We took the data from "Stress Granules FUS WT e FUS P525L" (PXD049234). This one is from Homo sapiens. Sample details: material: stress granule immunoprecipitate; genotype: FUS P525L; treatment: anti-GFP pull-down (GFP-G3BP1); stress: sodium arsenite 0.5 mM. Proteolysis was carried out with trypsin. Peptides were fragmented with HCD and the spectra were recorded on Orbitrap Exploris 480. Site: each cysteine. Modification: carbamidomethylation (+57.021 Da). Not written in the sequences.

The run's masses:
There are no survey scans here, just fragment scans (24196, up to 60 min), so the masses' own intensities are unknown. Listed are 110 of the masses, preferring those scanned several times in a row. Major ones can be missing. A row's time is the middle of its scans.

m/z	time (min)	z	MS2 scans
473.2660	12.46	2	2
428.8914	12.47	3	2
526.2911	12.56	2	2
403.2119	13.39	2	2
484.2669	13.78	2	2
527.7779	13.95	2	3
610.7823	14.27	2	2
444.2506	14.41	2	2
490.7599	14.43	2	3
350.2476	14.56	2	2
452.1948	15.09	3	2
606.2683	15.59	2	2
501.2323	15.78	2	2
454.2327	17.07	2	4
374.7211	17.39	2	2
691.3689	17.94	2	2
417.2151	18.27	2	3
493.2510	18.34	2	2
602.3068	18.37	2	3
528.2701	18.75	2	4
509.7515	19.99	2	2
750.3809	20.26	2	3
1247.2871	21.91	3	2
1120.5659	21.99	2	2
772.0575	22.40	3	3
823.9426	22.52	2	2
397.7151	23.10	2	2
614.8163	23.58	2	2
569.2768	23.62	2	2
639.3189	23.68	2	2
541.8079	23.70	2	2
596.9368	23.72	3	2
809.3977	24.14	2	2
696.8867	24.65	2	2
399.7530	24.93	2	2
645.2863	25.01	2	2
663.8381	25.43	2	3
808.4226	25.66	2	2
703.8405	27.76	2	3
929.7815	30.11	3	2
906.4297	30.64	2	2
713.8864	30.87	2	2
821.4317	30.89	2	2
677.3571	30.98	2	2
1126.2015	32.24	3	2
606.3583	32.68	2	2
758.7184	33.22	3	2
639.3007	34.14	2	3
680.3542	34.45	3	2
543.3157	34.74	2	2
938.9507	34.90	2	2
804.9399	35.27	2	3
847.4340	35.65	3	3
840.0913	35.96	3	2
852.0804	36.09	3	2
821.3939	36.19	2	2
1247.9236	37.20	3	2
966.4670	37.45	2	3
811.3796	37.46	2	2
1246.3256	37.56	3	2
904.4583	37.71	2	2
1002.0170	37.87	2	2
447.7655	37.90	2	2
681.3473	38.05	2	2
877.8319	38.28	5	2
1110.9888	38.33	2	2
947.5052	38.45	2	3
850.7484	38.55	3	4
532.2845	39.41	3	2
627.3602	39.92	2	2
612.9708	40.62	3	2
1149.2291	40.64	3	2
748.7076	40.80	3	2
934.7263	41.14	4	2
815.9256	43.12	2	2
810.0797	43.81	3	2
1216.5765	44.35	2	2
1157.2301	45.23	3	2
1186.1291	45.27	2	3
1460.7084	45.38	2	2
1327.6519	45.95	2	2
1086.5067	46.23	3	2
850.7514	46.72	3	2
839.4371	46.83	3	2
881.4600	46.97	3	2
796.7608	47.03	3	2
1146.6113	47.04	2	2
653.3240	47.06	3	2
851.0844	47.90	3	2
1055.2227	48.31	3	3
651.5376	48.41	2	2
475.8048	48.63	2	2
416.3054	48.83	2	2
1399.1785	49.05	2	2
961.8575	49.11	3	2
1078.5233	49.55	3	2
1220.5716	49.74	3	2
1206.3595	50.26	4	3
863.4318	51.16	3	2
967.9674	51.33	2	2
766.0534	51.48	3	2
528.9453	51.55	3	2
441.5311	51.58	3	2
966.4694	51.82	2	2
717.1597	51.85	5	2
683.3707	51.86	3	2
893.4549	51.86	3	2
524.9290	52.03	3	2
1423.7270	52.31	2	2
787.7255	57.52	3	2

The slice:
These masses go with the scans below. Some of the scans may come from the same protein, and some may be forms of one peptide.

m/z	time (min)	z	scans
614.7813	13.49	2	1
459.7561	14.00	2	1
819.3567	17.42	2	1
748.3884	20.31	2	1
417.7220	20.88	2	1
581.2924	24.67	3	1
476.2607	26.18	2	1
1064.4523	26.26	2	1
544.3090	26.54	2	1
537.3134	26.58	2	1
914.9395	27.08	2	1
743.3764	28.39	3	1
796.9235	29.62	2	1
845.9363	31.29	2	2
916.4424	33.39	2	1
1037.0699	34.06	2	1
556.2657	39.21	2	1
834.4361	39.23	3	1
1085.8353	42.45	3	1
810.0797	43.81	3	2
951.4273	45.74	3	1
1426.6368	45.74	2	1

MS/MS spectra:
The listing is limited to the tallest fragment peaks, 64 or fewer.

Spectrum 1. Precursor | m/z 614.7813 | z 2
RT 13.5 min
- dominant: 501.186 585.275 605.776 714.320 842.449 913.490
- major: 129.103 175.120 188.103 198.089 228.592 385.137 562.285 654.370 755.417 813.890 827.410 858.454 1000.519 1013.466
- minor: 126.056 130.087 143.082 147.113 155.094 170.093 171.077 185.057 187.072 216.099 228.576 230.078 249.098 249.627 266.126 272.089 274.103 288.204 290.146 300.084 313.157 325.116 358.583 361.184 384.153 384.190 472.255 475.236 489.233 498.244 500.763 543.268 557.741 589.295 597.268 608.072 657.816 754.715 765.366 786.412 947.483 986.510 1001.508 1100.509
Sequence: QSGELESHADR (0.99)
Fragment assignments: y1+ = 175.12; a2+ = 188.10; b2-H2O+ = 198.09; b2+ = 216.10; int(SGE) = 274.10; y2+ = 290.15; y3+ = 361.18; b4-H2O+ = 384.15; b4-NH3+ = 385.14; y4+ = 498.24; y5+ = 585.28; prec-H2O++ = 605.78; y6+ = 714.32; y7+ = 827.41; y9+ = 1013.47; y10+ = 1100.51

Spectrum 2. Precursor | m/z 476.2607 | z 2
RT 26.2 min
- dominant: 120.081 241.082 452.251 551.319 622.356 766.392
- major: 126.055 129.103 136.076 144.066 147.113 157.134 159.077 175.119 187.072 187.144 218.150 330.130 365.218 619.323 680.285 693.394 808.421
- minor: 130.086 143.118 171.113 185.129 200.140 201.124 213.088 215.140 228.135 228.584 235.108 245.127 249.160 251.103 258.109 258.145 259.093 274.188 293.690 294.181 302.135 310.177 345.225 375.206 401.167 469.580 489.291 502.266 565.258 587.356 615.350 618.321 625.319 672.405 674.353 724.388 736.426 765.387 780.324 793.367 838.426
Sequence: LNVSDLYK (0.90)
Fragment assignments: y1-H2O+ = 129.10; y1-NH3+ = 130.09; imm(Y) = 136.08; y1+ = 147.11; a2+ = 200.14; b2+ = 228.14; y2+ = 310.18; y5+ = 625.32; y6+ = 724.39; y7+ = 838.43

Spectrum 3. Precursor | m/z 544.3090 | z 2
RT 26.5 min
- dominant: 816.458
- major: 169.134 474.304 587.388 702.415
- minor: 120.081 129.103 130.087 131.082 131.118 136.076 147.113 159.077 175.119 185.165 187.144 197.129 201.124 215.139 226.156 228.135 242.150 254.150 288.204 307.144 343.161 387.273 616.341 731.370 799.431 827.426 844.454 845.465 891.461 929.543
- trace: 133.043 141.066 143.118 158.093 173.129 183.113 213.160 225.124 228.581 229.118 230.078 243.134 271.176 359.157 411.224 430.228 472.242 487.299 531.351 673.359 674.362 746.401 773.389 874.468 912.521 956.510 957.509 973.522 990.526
Sequence: GTINDISVLR (0.99)
Fragment assignments: a2+ = 131.08; b2-H2O+ = 141.07; y1-NH3+ = 158.09; b2+ = 159.08; int(IS-CO) = 173.13; y1+ = 175.12; int(IS-H2O) = 183.11; int(VL-CO) = 185.17; int(TI-CO) = 187.14; int(TI-H2O) = 197.13; int(IS) = 201.12; int(VL) = 213.16; int(TI) = 215.14; int(IN) = 228.14; int(DI) = 229.12; int(ND) = 230.08; b3-H2O+ = 254.15; y2-NH3+ = 271.18; y2+ = 288.20; int(IND) = 343.16; y3+ = 387.27; y4+ = 474.30; y5+ = 587.39; y6+ = 702.42; y7-NH3+ = 799.43; y7+ = 816.46; y8-NH3+ = 912.52; y8+ = 929.54

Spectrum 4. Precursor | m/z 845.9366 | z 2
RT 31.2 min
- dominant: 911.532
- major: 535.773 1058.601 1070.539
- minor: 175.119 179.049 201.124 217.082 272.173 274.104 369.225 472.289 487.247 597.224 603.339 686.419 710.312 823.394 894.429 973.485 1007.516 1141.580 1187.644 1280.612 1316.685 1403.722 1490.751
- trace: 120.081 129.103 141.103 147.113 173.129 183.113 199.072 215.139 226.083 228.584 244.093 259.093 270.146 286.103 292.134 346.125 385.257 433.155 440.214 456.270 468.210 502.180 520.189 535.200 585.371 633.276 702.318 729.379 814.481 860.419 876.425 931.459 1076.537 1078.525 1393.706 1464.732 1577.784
Sequence: LSSSEEFPQTLSLPR (0.99)
Fragment assignments: imm(F) = 120.08; a2+ = 173.13; y1+ = 175.12; b2-H2O+ = 183.11; int(SE-H2O) = 199.07; b2+ = 201.12; int(TL) = 215.14; int(SE) = 217.08; int(EE) = 259.09; b3-H2O+ = 270.15; y2+ = 272.17; int(SEE) = 346.13; y3+ = 385.26; int(SSEE) = 433.16; y8++ = 456.27; y4+ = 472.29; y5+ = 585.37; b6+ = 633.28; y6+ = 686.42; y7+ = 814.48; y8+ = 911.53; y9+ = 1058.60; y10+ = 1187.64; y11+ = 1316.69; y12+ = 1403.72; y13+ = 1490.75; y14+ = 1577.78
Further peaks fit a co-eluting peptide: ENIEEFAMGPEEAVK [z=2] - y1+ = 147.11; b2+ = 244.09; y7+ = 729.38; y8+ = 860.42; y9+ = 931.46; y10+ = 1078.53

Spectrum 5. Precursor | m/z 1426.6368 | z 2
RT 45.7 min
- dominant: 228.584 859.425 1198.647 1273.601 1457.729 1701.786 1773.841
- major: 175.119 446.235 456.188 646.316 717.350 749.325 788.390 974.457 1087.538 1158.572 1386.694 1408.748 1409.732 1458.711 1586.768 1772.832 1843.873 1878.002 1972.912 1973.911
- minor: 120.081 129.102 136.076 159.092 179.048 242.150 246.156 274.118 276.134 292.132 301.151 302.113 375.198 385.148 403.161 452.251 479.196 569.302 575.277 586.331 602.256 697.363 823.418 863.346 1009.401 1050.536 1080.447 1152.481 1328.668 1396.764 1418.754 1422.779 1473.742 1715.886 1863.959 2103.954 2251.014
Sequence: DWTAQFMEAADEALDALDAAAAEAEAR (0.99)
Fragment assignments: imm(F) = 120.08; imm(W) = 159.09; y1+ = 175.12; y2+ = 246.16; a2+ = 274.12; int(QF) = 276.13; int(TAQ) = 301.15; b2+ = 302.11; y3+ = 375.20; b3-H2O+ = 385.15; b3+ = 403.16; y4+ = 446.24; b4-H2O+ = 456.19; int(FMEA) = 479.20; y5+ = 575.28; b5+ = 602.26; y6+ = 646.32; y7+ = 717.35; b6+ = 749.33; y8+ = 788.39; y9+ = 859.43; b7-NH3+ = 863.35; y10+ = 974.46; b8+ = 1009.40; b9+ = 1080.45; y11+ = 1087.54; y12+ = 1158.57; y13+ = 1273.60; y14+ = 1386.69; y15+ = 1457.73; y16+ = 1586.77; y17+ = 1701.79; y18+ = 1772.83; y18+ iso1 = 1773.84; y19+ = 1843.87; y20+ = 1972.91; y20+ iso1 = 1973.91; y21+ = 2103.95; y22+ = 2251.01

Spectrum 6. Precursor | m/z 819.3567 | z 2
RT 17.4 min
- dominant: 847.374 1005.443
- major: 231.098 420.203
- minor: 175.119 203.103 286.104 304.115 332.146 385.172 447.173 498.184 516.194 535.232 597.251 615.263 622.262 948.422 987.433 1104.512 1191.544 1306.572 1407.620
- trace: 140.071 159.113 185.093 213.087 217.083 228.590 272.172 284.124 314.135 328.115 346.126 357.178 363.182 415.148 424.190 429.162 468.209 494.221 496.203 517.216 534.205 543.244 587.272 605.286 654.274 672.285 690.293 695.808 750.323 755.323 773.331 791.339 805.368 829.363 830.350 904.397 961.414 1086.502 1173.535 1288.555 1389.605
Sequence: TETDSVGTPQSN[+0.9840]GGMR (0.99)
Fragment assignments: y1+ = 175.12; a2+ = 203.10; b2-H2O+ = 213.09; int(TD) = 217.08; b2+ = 231.10; int(TDS-H2O) = 286.10; int(TDS) = 304.12; b3-H2O+ = 314.14; int(ETD-H2O) = 328.12; b3+ = 332.15; int(ETD) = 346.13; y3+ = 363.18; y4+ = 420.20; y8++ = 424.19; b4-H2O+ = 429.16; b4+ = 447.17; y10-H2O++ = 494.22; b5-H2O+ = 516.19; b5+ = 534.21; y5+ = 535.23; y12-H2O++ = 587.27; b6-H2O+ = 615.26; y6+ = 622.26; b7-H2O+ = 672.29; b7+ = 690.29; y7+ = 750.32; b8-H2O+ = 773.33; b8+ = 791.34; y8-H2O+ = 829.36; y8-NH3+ = 830.35; y8+ = 847.37; y9+ = 948.42; y10-H2O+ = 987.43; y10+ = 1005.44; y11-H2O+ = 1086.50; y11+ = 1104.51; y12-H2O+ = 1173.54; y12+ = 1191.54; y13-H2O+ = 1288.56; y13+ = 1306.57; y14-H2O+ = 1389.61; y14+ = 1407.62

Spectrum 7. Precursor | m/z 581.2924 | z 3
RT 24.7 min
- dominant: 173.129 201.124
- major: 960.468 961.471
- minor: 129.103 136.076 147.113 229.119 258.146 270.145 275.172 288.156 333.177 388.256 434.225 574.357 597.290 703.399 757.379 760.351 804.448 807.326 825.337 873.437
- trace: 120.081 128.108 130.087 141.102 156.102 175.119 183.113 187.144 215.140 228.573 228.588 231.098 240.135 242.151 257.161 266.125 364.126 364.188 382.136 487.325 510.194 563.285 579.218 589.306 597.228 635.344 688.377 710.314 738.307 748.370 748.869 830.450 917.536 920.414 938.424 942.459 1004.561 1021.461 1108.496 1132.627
Sequence: DIDEHQSLTESVLQK (0.99)
Fragment assignments: y1-H2O+ = 129.10; y1-NH3+ = 130.09; y1+ = 147.11; a2+ = 201.12; b2+ = 229.12; y2-H2O+ = 257.16; y2-NH3+ = 258.15; y2+ = 275.17; int(DEH-H2O) = 364.13; int(DEH) = 382.14; y3+ = 388.26; y4+ = 487.33; int(DEHQ) = 510.19; y5+ = 574.36; y11++ = 635.34; y6+ = 703.40; a6+ = 710.31; b6+ = 738.31; y13-H2O++ = 748.37; y13-NH3++ = 748.87; y13++ = 757.38; y7+ = 804.45; b7-H2O+ = 807.33; b7+ = 825.34; y8+ = 917.54; b8-H2O+ = 920.41; b8+ = 938.42; y9+ = 1004.56; b9-H2O+ = 1021.46; y10+ = 1132.63
Further peaks fit a co-eluting peptide: SISLYYTGEK [z=2] - b3+ = 288.16; y3+ = 333.18; y4+ = 434.23; y5+ = 597.29; y6+ = 760.35; y7+ = 873.44; y8+ = 960.47

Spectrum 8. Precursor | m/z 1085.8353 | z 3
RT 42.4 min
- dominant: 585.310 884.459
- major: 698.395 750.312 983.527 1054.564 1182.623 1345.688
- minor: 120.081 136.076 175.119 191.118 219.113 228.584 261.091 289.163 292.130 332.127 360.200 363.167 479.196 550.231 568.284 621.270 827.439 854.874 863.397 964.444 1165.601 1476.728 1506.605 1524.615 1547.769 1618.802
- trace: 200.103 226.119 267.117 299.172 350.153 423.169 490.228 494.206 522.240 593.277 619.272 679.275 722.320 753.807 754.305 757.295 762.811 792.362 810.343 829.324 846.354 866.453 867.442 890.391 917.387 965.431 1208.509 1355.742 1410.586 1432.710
Sequence: AFMEAAEITDEDNSIAAMYQAVGELPQANR (0.99)
Fragment assignments: imm(F) = 120.08; imm(Y) = 136.08; y1+ = 175.12; a2+ = 191.12; int(QA) = 200.10; b2+ = 219.11; int(PQ) = 226.12; int(ME) = 261.09; y2+ = 289.16; int(YQ) = 292.13; int(QAV) = 299.17; int(MEA) = 332.13; b3+ = 350.15; y3+ = 360.20; int(YQA) = 363.17; int(MYQ) = 423.17; b4+ = 479.20; int(AMYQ) = 494.21; a5+ = 522.24; b5+ = 550.23; y5-NH3+ = 568.28; y5+ = 585.31; a6+ = 593.28; b6+ = 621.27; y6+ = 698.40; a7+ = 722.32; b7+ = 750.31; y7+ = 827.44; b8+ = 863.40; y16++ = 866.45; y8+ = 884.46; b9+ = 964.44; y9+ = 983.53; y10+ = 1054.56; y11-NH3+ = 1165.60; y11+ = 1182.62; b11+ = 1208.51; y12+ = 1345.69; y13+ = 1476.73; b14-H2O+ = 1506.61; b14+ = 1524.62; y14+ = 1547.77; y15+ = 1618.80

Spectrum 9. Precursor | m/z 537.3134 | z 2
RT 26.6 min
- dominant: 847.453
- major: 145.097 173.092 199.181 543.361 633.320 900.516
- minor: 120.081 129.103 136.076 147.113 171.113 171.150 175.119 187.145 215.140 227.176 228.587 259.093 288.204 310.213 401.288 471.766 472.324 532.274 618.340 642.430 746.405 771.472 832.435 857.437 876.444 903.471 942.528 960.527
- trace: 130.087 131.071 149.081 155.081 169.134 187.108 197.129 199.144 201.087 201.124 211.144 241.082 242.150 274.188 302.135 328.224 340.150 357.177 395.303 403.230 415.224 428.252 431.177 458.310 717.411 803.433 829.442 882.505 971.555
Sequence: ILTLTEVER (0.99)
Fragment assignments: y1+ = 175.12; int(LT-CO) = 187.15; int(LT-H2O) = 197.13; a2+ = 199.18; int(LT) = 215.14; b2+ = 227.18; b3-H2O+ = 310.21; b3+ = 328.22; y3+ = 403.23; y7-H2O++ = 415.22; y8-H2O++ = 471.77; y4+ = 532.27; y5+ = 633.32; y6+ = 746.41; y7-H2O+ = 829.44; y7+ = 847.45; y8-H2O+ = 942.53

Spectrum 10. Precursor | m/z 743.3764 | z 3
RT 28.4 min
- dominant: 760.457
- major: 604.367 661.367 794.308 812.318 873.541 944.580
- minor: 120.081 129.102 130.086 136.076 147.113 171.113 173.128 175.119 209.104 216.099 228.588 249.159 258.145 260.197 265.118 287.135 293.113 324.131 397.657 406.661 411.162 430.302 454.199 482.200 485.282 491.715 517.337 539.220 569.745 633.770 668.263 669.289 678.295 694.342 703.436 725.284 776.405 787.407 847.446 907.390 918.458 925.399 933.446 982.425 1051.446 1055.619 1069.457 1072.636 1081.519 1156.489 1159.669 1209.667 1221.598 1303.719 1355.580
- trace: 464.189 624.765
Sequence: AHDSAGEGSLGSSQALGVSSGLLK (0.99)
Fragment assignments: y1-H2O+ = 129.10; y1-NH3+ = 130.09; y1+ = 147.11; int(LG) = 171.11; b2+ = 209.10; int(SQ) = 216.10; int(GSL) = 258.15; y2+ = 260.20; int(SQA) = 287.14; b3+ = 324.13; b9-H2O++ = 397.66; b9++ = 406.66; b4+ = 411.16; y4+ = 430.30; b10-H2O++ = 454.20; b5-H2O+ = 464.19; b5+ = 482.20; b11++ = 491.72; y5+ = 517.34; b6+ = 539.22; b13-H2O++ = 569.75; y6+ = 604.37; b14-H2O++ = 633.77; b7+ = 668.26; b15-H2O++ = 669.29; b15++ = 678.30; y7+ = 703.44; b8+ = 725.28; y8+ = 760.46; b9-H2O+ = 794.31; b9+ = 812.32; y9+ = 873.54; b10-H2O+ = 907.39; b10+ = 925.40; y10+ = 944.58; b11+ = 982.43; b12-H2O+ = 1051.45; y11-NH3+ = 1055.62; b12+ = 1069.46; y11+ = 1072.64; b13+ = 1156.49; y12+ = 1159.67; y14+ = 1303.72; b15+ = 1355.58

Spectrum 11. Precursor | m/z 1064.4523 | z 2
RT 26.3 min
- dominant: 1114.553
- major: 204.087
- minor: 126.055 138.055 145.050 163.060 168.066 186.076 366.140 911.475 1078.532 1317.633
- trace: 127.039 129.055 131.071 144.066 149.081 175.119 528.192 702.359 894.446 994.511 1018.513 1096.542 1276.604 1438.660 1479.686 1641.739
Sequence: no peptide assigned

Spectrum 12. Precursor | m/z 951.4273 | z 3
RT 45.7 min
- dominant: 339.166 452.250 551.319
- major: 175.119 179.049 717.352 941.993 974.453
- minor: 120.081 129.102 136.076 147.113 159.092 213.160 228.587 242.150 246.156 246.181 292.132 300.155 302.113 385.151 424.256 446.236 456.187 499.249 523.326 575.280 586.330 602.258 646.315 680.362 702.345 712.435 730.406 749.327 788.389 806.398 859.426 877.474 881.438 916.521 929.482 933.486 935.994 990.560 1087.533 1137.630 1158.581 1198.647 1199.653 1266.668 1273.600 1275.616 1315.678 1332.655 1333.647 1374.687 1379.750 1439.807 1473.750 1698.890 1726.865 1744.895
The same neutral mass as scan 5, at another charge and at about the same time. Shared peaks include scan 5's y6+, y7+, y8+, y9+, y10+, y11+, y12+ and y13+.
Sequence: DWTAQFMEAADEALDALDAAAAEAEAR (0.99)
Fragment assignments: imm(F) = 120.08; imm(W) = 159.09; y1+ = 175.12; y2+ = 246.16; int(ALD) = 300.16; b2+ = 302.11; b3-H2O+ = 385.15; y4+ = 446.24; b4-H2O+ = 456.19; y5+ = 575.28; b5+ = 602.26; y6+ = 646.32; y7+ = 717.35; b6+ = 749.33; y8+ = 788.39; y9+ = 859.43; y10+ = 974.45; y11+ = 1087.53; y12+ = 1158.58; y13+ = 1273.60

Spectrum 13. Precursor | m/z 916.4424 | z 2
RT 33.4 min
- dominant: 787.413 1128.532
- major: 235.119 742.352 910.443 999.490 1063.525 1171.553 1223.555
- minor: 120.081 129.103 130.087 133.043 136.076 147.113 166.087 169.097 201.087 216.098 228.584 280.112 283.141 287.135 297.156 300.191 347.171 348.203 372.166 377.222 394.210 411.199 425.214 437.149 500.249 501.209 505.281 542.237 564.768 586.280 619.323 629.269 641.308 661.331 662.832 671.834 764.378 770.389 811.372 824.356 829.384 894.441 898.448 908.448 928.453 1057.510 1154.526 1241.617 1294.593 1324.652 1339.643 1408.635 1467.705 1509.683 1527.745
Sequence: PHLPSTFNYNPAQQAF (0.99)
Fragment assignments: imm(F) = 120.08; imm(Y) = 136.08; y1+ = 166.09; b2+ = 235.12; y3-H2O+ = 347.17; b3+ = 348.20; b10++ = 586.28; y6+ = 661.33; b8+ = 894.44; b9+ = 1057.51; b10-NH3+ = 1154.53; b10+ = 1171.55; b12+ = 1339.64; b13+ = 1467.71

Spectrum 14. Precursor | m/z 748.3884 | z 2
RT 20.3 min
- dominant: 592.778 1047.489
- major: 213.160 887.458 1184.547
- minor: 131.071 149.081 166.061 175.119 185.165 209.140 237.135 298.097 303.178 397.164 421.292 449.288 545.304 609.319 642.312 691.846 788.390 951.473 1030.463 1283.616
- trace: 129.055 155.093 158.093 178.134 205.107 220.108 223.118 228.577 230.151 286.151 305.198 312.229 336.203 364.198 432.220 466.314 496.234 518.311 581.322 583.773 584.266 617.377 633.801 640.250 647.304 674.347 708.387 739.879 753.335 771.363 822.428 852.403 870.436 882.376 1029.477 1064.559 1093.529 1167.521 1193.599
Sequence: IVVHCVNEIEQR (0.99)
Fragment assignments: y1-NH3+ = 158.09; y1+ = 175.12; a2+ = 185.17; int(VH-CO) = 209.14; b2+ = 213.16; int(VH) = 237.14; y2-NH3+ = 286.15; int(HC) = 298.10; y2+ = 303.18; b3+ = 312.23; int(VVH) = 336.20; int(VHC) = 397.16; a4+ = 421.29; y3+ = 432.22; b4+ = 449.29; int(VVHC) = 496.23; y4+ = 545.30; a5+ = 581.32; y9-H2O++ = 583.77; y9-NH3++ = 584.27; y9++ = 592.78; b5+ = 609.32; y10-NH3++ = 633.80; y10++ = 642.31; y5+ = 674.35; y11++ = 691.85; b6+ = 708.39; prec-NH3++ = 739.88; y6-NH3+ = 771.36; y6+ = 788.39; b7+ = 822.43; y7-NH3+ = 870.44; y7+ = 887.46; b8+ = 951.47; y8-H2O+ = 1029.48; y8-NH3+ = 1030.46; y8+ = 1047.49; b9+ = 1064.56; y9-NH3+ = 1167.52; y9+ = 1184.55; b10+ = 1193.60; y10+ = 1283.62

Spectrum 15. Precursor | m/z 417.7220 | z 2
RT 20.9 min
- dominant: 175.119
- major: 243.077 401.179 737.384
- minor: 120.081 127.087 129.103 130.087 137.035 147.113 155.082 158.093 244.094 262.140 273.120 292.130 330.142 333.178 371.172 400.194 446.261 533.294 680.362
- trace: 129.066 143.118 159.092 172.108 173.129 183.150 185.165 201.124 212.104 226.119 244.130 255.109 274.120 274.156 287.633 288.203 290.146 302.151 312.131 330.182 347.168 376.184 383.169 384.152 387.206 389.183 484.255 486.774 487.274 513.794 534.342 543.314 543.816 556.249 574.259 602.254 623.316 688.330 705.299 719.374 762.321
Sequence: PGFSIADK (0.90)
Fragment assignments: imm(F) = 120.08; a2+ = 127.09; y1-H2O+ = 129.10; y1-NH3+ = 130.09; y1+ = 147.11; b2+ = 155.08; y2-H2O+ = 244.13; y2+ = 262.14; int(GFS-H2O) = 274.12; a3+ = 274.16; int(GFS) = 292.13; b3+ = 302.15; y3+ = 333.18; b4-H2O+ = 371.17; b4+ = 389.18; y4+ = 446.26; b5-H2O+ = 484.26; y5+ = 533.29; y6+ = 680.36; b7+ = 688.33; y7-H2O+ = 719.37; y7+ = 737.38

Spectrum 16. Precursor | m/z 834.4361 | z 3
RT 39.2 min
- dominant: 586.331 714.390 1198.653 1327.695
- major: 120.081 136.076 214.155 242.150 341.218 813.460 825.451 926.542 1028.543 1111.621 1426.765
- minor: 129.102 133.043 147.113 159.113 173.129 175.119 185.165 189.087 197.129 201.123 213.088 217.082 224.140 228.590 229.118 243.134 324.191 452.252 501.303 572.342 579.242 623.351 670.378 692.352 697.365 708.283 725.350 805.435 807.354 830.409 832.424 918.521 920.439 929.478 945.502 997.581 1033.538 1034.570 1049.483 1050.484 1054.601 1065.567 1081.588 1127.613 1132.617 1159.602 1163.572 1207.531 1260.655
Sequence: KNFEVVDLVDVNTPDLMAPVSAK (0.90)
Fragment assignments: imm(F) = 120.08; y1-H2O+ = 129.10; y1+ = 147.11; y2-NH3+ = 201.12; y5-H2O++ = 242.15; y5+ = 501.30; y6+ = 572.34; b7+ = 832.42; b8+ = 945.50; y10+ = 1028.54; b10+ = 1159.60
Further peaks fit a co-eluting peptide: SVDPTQTEYQGMIEIVEEGDMK [z=3] - y5+ = 579.24; y6+ = 708.28; y7+ = 807.35; y8+ = 920.44; y9+ = 1049.48

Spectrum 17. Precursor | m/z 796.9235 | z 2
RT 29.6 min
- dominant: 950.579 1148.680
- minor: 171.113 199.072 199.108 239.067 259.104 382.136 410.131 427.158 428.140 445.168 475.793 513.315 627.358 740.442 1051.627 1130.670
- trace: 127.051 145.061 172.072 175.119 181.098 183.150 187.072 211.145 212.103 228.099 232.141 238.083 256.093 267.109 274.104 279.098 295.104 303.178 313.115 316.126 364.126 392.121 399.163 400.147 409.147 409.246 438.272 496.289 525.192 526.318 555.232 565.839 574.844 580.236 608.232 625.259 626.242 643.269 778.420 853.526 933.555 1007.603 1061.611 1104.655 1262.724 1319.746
Sequence: EGSGNPTPLINPLAGR (0.99)
Fragment assignments: int(GS-H2O) = 127.05; int(GS) = 145.06; int(PT-CO) = 171.11; int(GN) = 172.07; y1+ = 175.12; int(PT-H2O) = 181.10; int(PL-CO) = 183.15; b2+ = 187.07; int(PT) = 199.11; int(PL) = 211.15; int(NP) = 212.10; y2+ = 232.14; b3-H2O+ = 256.09; int(SGN) = 259.10; b3+ = 274.10; y3+ = 303.18; b4-H2O+ = 313.12; int(GSGN) = 316.13; int(PTPL) = 409.25; b5-H2O+ = 427.16; b5-NH3+ = 428.14; int(PLIN) = 438.27; b5+ = 445.17; y9++ = 475.79; y5-NH3+ = 496.29; y5+ = 513.32; b6-NH3+ = 525.19; y10++ = 526.32; y11-H2O++ = 565.84; y11++ = 574.84; b7-H2O+ = 625.26; b7-NH3+ = 626.24; y6+ = 627.36; b7+ = 643.27; y7+ = 740.44; y8+ = 853.53; y9-NH3+ = 933.56; y9+ = 950.58; y10+ = 1051.63; y11-H2O+ = 1130.67; y11+ = 1148.68; y12+ = 1262.72; y13+ = 1319.75

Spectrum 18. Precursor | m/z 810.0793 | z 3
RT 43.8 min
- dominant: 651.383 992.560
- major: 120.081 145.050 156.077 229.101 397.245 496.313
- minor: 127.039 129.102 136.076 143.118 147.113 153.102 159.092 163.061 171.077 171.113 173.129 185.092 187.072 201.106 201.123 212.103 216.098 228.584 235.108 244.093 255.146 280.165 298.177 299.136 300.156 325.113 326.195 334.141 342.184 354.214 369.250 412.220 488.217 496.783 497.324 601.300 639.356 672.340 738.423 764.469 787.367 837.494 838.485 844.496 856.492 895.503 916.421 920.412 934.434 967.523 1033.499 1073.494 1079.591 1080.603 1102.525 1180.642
Sequence: IGEGMLADFVSQTSPMIPSIVVH (0.99)
Fragment assignments: imm(F) = 120.08; a2+ = 143.12; b2-H2O+ = 153.10; y1+ = 156.08; b2+ = 171.11; int(SI-CO) = 173.13; int(SP) = 185.09; int(GE) = 187.07; int(PM-CO) = 201.11; int(SI) = 201.12; int(SQ) = 216.10; int(PM) = 229.10; int(GEG) = 244.09; y2+ = 255.15; int(IPS-H2O) = 280.17; int(IPS) = 298.18; b3+ = 300.16; y6++ = 326.20; int(ADF) = 334.14; int(PMI) = 342.18; y3+ = 354.21; int(PSIV) = 397.25; b5+ = 488.22; int(PSIVV) = 496.31; y9++ = 496.78; b6+ = 601.30; int(PMIPSI) = 639.36; y6+ = 651.38; b7+ = 672.34; y7+ = 764.47; b8+ = 787.37; y8+ = 895.50; b9-H2O+ = 916.42; b9+ = 934.43; y9+ = 992.56; b10+ = 1033.50; y10+ = 1079.59; y10+ iso1 = 1080.60; b11-H2O+ = 1102.53; y11+ = 1180.64

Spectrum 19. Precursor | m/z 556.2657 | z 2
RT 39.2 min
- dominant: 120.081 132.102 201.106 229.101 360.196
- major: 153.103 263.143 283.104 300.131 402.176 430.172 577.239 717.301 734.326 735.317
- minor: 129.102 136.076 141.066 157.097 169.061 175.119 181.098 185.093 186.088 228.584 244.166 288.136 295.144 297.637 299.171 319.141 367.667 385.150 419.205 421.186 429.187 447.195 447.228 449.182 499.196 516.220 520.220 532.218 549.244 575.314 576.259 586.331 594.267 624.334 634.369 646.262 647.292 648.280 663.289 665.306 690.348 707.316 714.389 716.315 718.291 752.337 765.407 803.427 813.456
Sequence: QGNFFASPML (0.99)
Fragment assignments: imm(F) = 120.08; y1+ = 132.10; int(SP-CO) = 157.10; b2-NH3+ = 169.06; int(SP) = 185.09; b2+ = 186.09; int(PM-CO) = 201.11; int(PM) = 229.10; y2+ = 263.14; b3-NH3+ = 283.10; int(FF) = 295.14; b3+ = 300.13; int(GNF) = 319.14; y3+ = 360.20; a4+ = 419.21; b4-H2O+ = 429.19; b4-NH3+ = 430.17; b4+ = 447.20; y4+ = 447.23; b5-H2O+ = 576.26; b5-NH3+ = 577.24; b5+ = 594.27; b6-H2O+ = 647.29; b6-NH3+ = 648.28; b6+ = 665.31; b7-H2O+ = 734.33; b7-NH3+ = 735.32; b7+ = 752.34

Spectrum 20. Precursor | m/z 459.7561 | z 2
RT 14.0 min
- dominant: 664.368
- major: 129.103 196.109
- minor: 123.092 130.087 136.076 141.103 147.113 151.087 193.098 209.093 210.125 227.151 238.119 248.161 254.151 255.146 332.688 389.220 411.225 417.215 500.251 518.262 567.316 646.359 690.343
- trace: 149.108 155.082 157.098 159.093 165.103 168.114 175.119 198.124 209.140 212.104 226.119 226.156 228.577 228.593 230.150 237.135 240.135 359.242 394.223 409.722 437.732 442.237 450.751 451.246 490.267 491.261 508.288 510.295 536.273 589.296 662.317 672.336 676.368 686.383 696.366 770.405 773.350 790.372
Sequence: KEIWNTK (0.45)
Fragment assignments: y1-H2O+ = 129.10; y1-NH3+ = 130.09; y1+ = 147.11; imm(W) = 159.09; a2+ = 230.15; b2-H2O+ = 240.14; y2+ = 248.16; prec-H2O++ = 450.75; prec-NH3++ = 451.25

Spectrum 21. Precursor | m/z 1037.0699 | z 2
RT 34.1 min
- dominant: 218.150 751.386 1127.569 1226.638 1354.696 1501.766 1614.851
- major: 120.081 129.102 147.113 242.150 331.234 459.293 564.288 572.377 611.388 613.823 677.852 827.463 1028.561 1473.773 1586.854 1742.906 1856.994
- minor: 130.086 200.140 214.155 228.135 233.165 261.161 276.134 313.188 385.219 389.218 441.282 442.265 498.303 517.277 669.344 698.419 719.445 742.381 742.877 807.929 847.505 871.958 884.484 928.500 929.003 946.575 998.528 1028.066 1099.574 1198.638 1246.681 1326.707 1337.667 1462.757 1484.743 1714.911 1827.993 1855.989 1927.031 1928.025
Sequence: RVEILSEGNEVQFIQLAK (0.99)
Fragment assignments: imm(F) = 120.08; y1-H2O+ = 129.10; y1-NH3+ = 130.09; y1+ = 147.11; y2-H2O+ = 200.14; int(IQ-CO) = 214.16; y2+ = 218.15; int(VQ) = 228.14; int(FI-CO) = 233.17; int(IQ) = 242.15; int(FI) = 261.16; int(QF) = 276.13; int(QLA) = 313.19; y3+ = 331.23; b3+ = 385.22; int(QFI) = 389.22; y4-H2O+ = 441.28; y4-NH3+ = 442.27; y4+ = 459.29; b4+ = 498.30; int(QFIQ) = 517.28; b10++ = 564.29; y5+ = 572.38; b5+ = 611.39; b11++ = 613.82; b12-NH3++ = 669.34; b12++ = 677.85; b6+ = 698.42; y6+ = 719.45; b13-H2O++ = 742.38; b13-NH3++ = 742.88; b13++ = 751.39; b14++ = 807.93; b7+ = 827.46; y7+ = 847.51; b15++ = 871.96; b8+ = 884.48; b16++ = 928.50; b16++ iso1 = 929.00; y8+ = 946.58; b9+ = 998.53; prec-H2O++ = 1028.07; prec-NH3++ = 1028.56; a10+ = 1099.57; b10+ = 1127.57; a11+ = 1198.64; b11+ = 1226.64; y11+ = 1246.68; a12+ = 1326.71; b12-NH3+ = 1337.67; b12+ = 1354.70; y13+ = 1462.76; a13+ = 1473.77; b13-NH3+ = 1484.74; b13+ = 1501.77; a14+ = 1586.85; b14+ = 1614.85; a15+ = 1714.91; b15+ = 1742.91; a16+ = 1827.99; b16+ = 1855.99; b16+ iso1 = 1856.99; b17+ = 1927.03; b17+ iso1 = 1928.03

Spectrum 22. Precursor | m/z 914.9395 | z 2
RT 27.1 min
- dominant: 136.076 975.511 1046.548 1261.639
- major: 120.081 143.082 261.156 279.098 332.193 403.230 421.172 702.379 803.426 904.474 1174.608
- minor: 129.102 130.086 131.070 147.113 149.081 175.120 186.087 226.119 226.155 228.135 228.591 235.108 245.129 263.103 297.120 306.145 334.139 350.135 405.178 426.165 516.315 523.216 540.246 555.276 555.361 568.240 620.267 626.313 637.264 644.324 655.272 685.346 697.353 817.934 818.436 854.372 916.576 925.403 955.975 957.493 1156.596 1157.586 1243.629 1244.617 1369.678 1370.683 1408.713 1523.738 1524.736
Sequence: AAYDFSQAATTGELAANK (0.99)
Fragment assignments: imm(F) = 120.08; y1-H2O+ = 129.10; y1-NH3+ = 130.09; imm(Y) = 136.08; b2+ = 143.08; y1+ = 147.11; int(AN) = 186.09; int(AY) = 235.11; y2+ = 261.16; int(DF) = 263.10; int(YD) = 279.10; b3+ = 306.15; y3+ = 332.19; int(AYD) = 350.14; y4+ = 403.23; b4+ = 421.17; int(YDF) = 426.17; y5+ = 516.32; a5+ = 540.25; b5+ = 568.24; b6-H2O+ = 637.26; b6+ = 655.27; y7-NH3+ = 685.35; y7+ = 702.38; y8+ = 803.43; b8+ = 854.37; y9+ = 904.47; b9+ = 925.40; y10-H2O+ = 957.49; y10+ = 975.51; y11+ = 1046.55; y12-H2O+ = 1156.60; y12-NH3+ = 1157.59; y12+ = 1174.61; y13-H2O+ = 1243.63; y13-NH3+ = 1244.62; y13+ = 1261.64; y14+ = 1408.71; y15+ = 1523.74; y15+ iso1 = 1524.74

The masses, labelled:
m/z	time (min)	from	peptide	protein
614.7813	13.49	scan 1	QSGELESHADR	CEP68
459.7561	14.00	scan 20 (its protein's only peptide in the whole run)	KEIWNTK (only a guess)	ZMYM3, if the peptide is right (rests on one peptide)
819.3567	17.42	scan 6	TETDSVGTPQSN[+0.9840]GGMR	RACGAP1
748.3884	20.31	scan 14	IVVHCVNEIEQR	RACGAP1
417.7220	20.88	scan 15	PGFSIADK	-
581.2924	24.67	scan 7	DIDEHQSLTESVLQK	CEP68
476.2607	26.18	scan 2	LNVSDLYK	MARF1
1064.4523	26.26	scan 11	unlabelled	-
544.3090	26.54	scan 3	GTINDISVLR	AARSD1
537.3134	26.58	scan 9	ILTLTEVER	MARF1
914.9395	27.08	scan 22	AAYDFSQAATTGELAANK	MAGED1
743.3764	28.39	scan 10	AHDSAGEGSLGSSQALGVSSGLLK	CEP68
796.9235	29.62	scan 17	EGSGNPTPLINPLAGR	CNOT2
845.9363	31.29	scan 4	LSSSEEFPQTLSLPR	CEP68
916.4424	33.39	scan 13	PHLPSTFNYNPAQQAF	CNOT2
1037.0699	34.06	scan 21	RVEILSEGNEVQFIQLAK	RACGAP1
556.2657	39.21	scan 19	QGNFFASPML	RACGAP1
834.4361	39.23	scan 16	KNFEVVDLVDVNTPDLMAPVSAK	TXNIP
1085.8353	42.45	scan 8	AFMEAAEITDEDNSIAAMYQAVGELPQANR	RACGAP1
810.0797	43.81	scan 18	IGEGMLADFVSQTSPMIPSIVVH	RACGAP1
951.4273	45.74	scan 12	DWTAQFMEAADEALDALDAAAAEAEAR	MAGED1
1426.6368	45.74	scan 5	DWTAQFMEAADEALDALDAAAAEAEAR	MAGED1

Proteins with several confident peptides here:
- Scans 1, 4, 7 and 10: 4 peptides of Centrosomal protein of 68 kDa (CEP68, Q76N32). These scans cover residues 125-139, 565-588, 674-688 and 713-723 of its 757 residues.
- Scans 2 and 9: 2 peptides of Meiosis regulator and mRNA stability factor 1 (MARF1, Q9Y4F3). These scans cover residues 912-919 and 1327-1335 of its 1742 residues.
- Scans 5, 12 and 22: 2 peptides of Melanoma-associated antigen D1 (MAGED1, Q9Y5V3). These scans cover residues 124-141 and 661-687 of its 778 residues.
- Scans 6, 8, 14, 18, 19 and 21: 6 peptides of Rac GTPase-activating protein 1 (RACGAP1, Q9H0H5). These scans cover residues 18-35, 270-285, 346-376, 441-470 and 622-631 of its 632 residues.
- Scans 13 and 17: 2 peptides of CCR4-NOT transcription complex subunit 2 (CNOT2, Q9NZN8). These scans cover residues 240-255 and 525-540 of its 540 residues.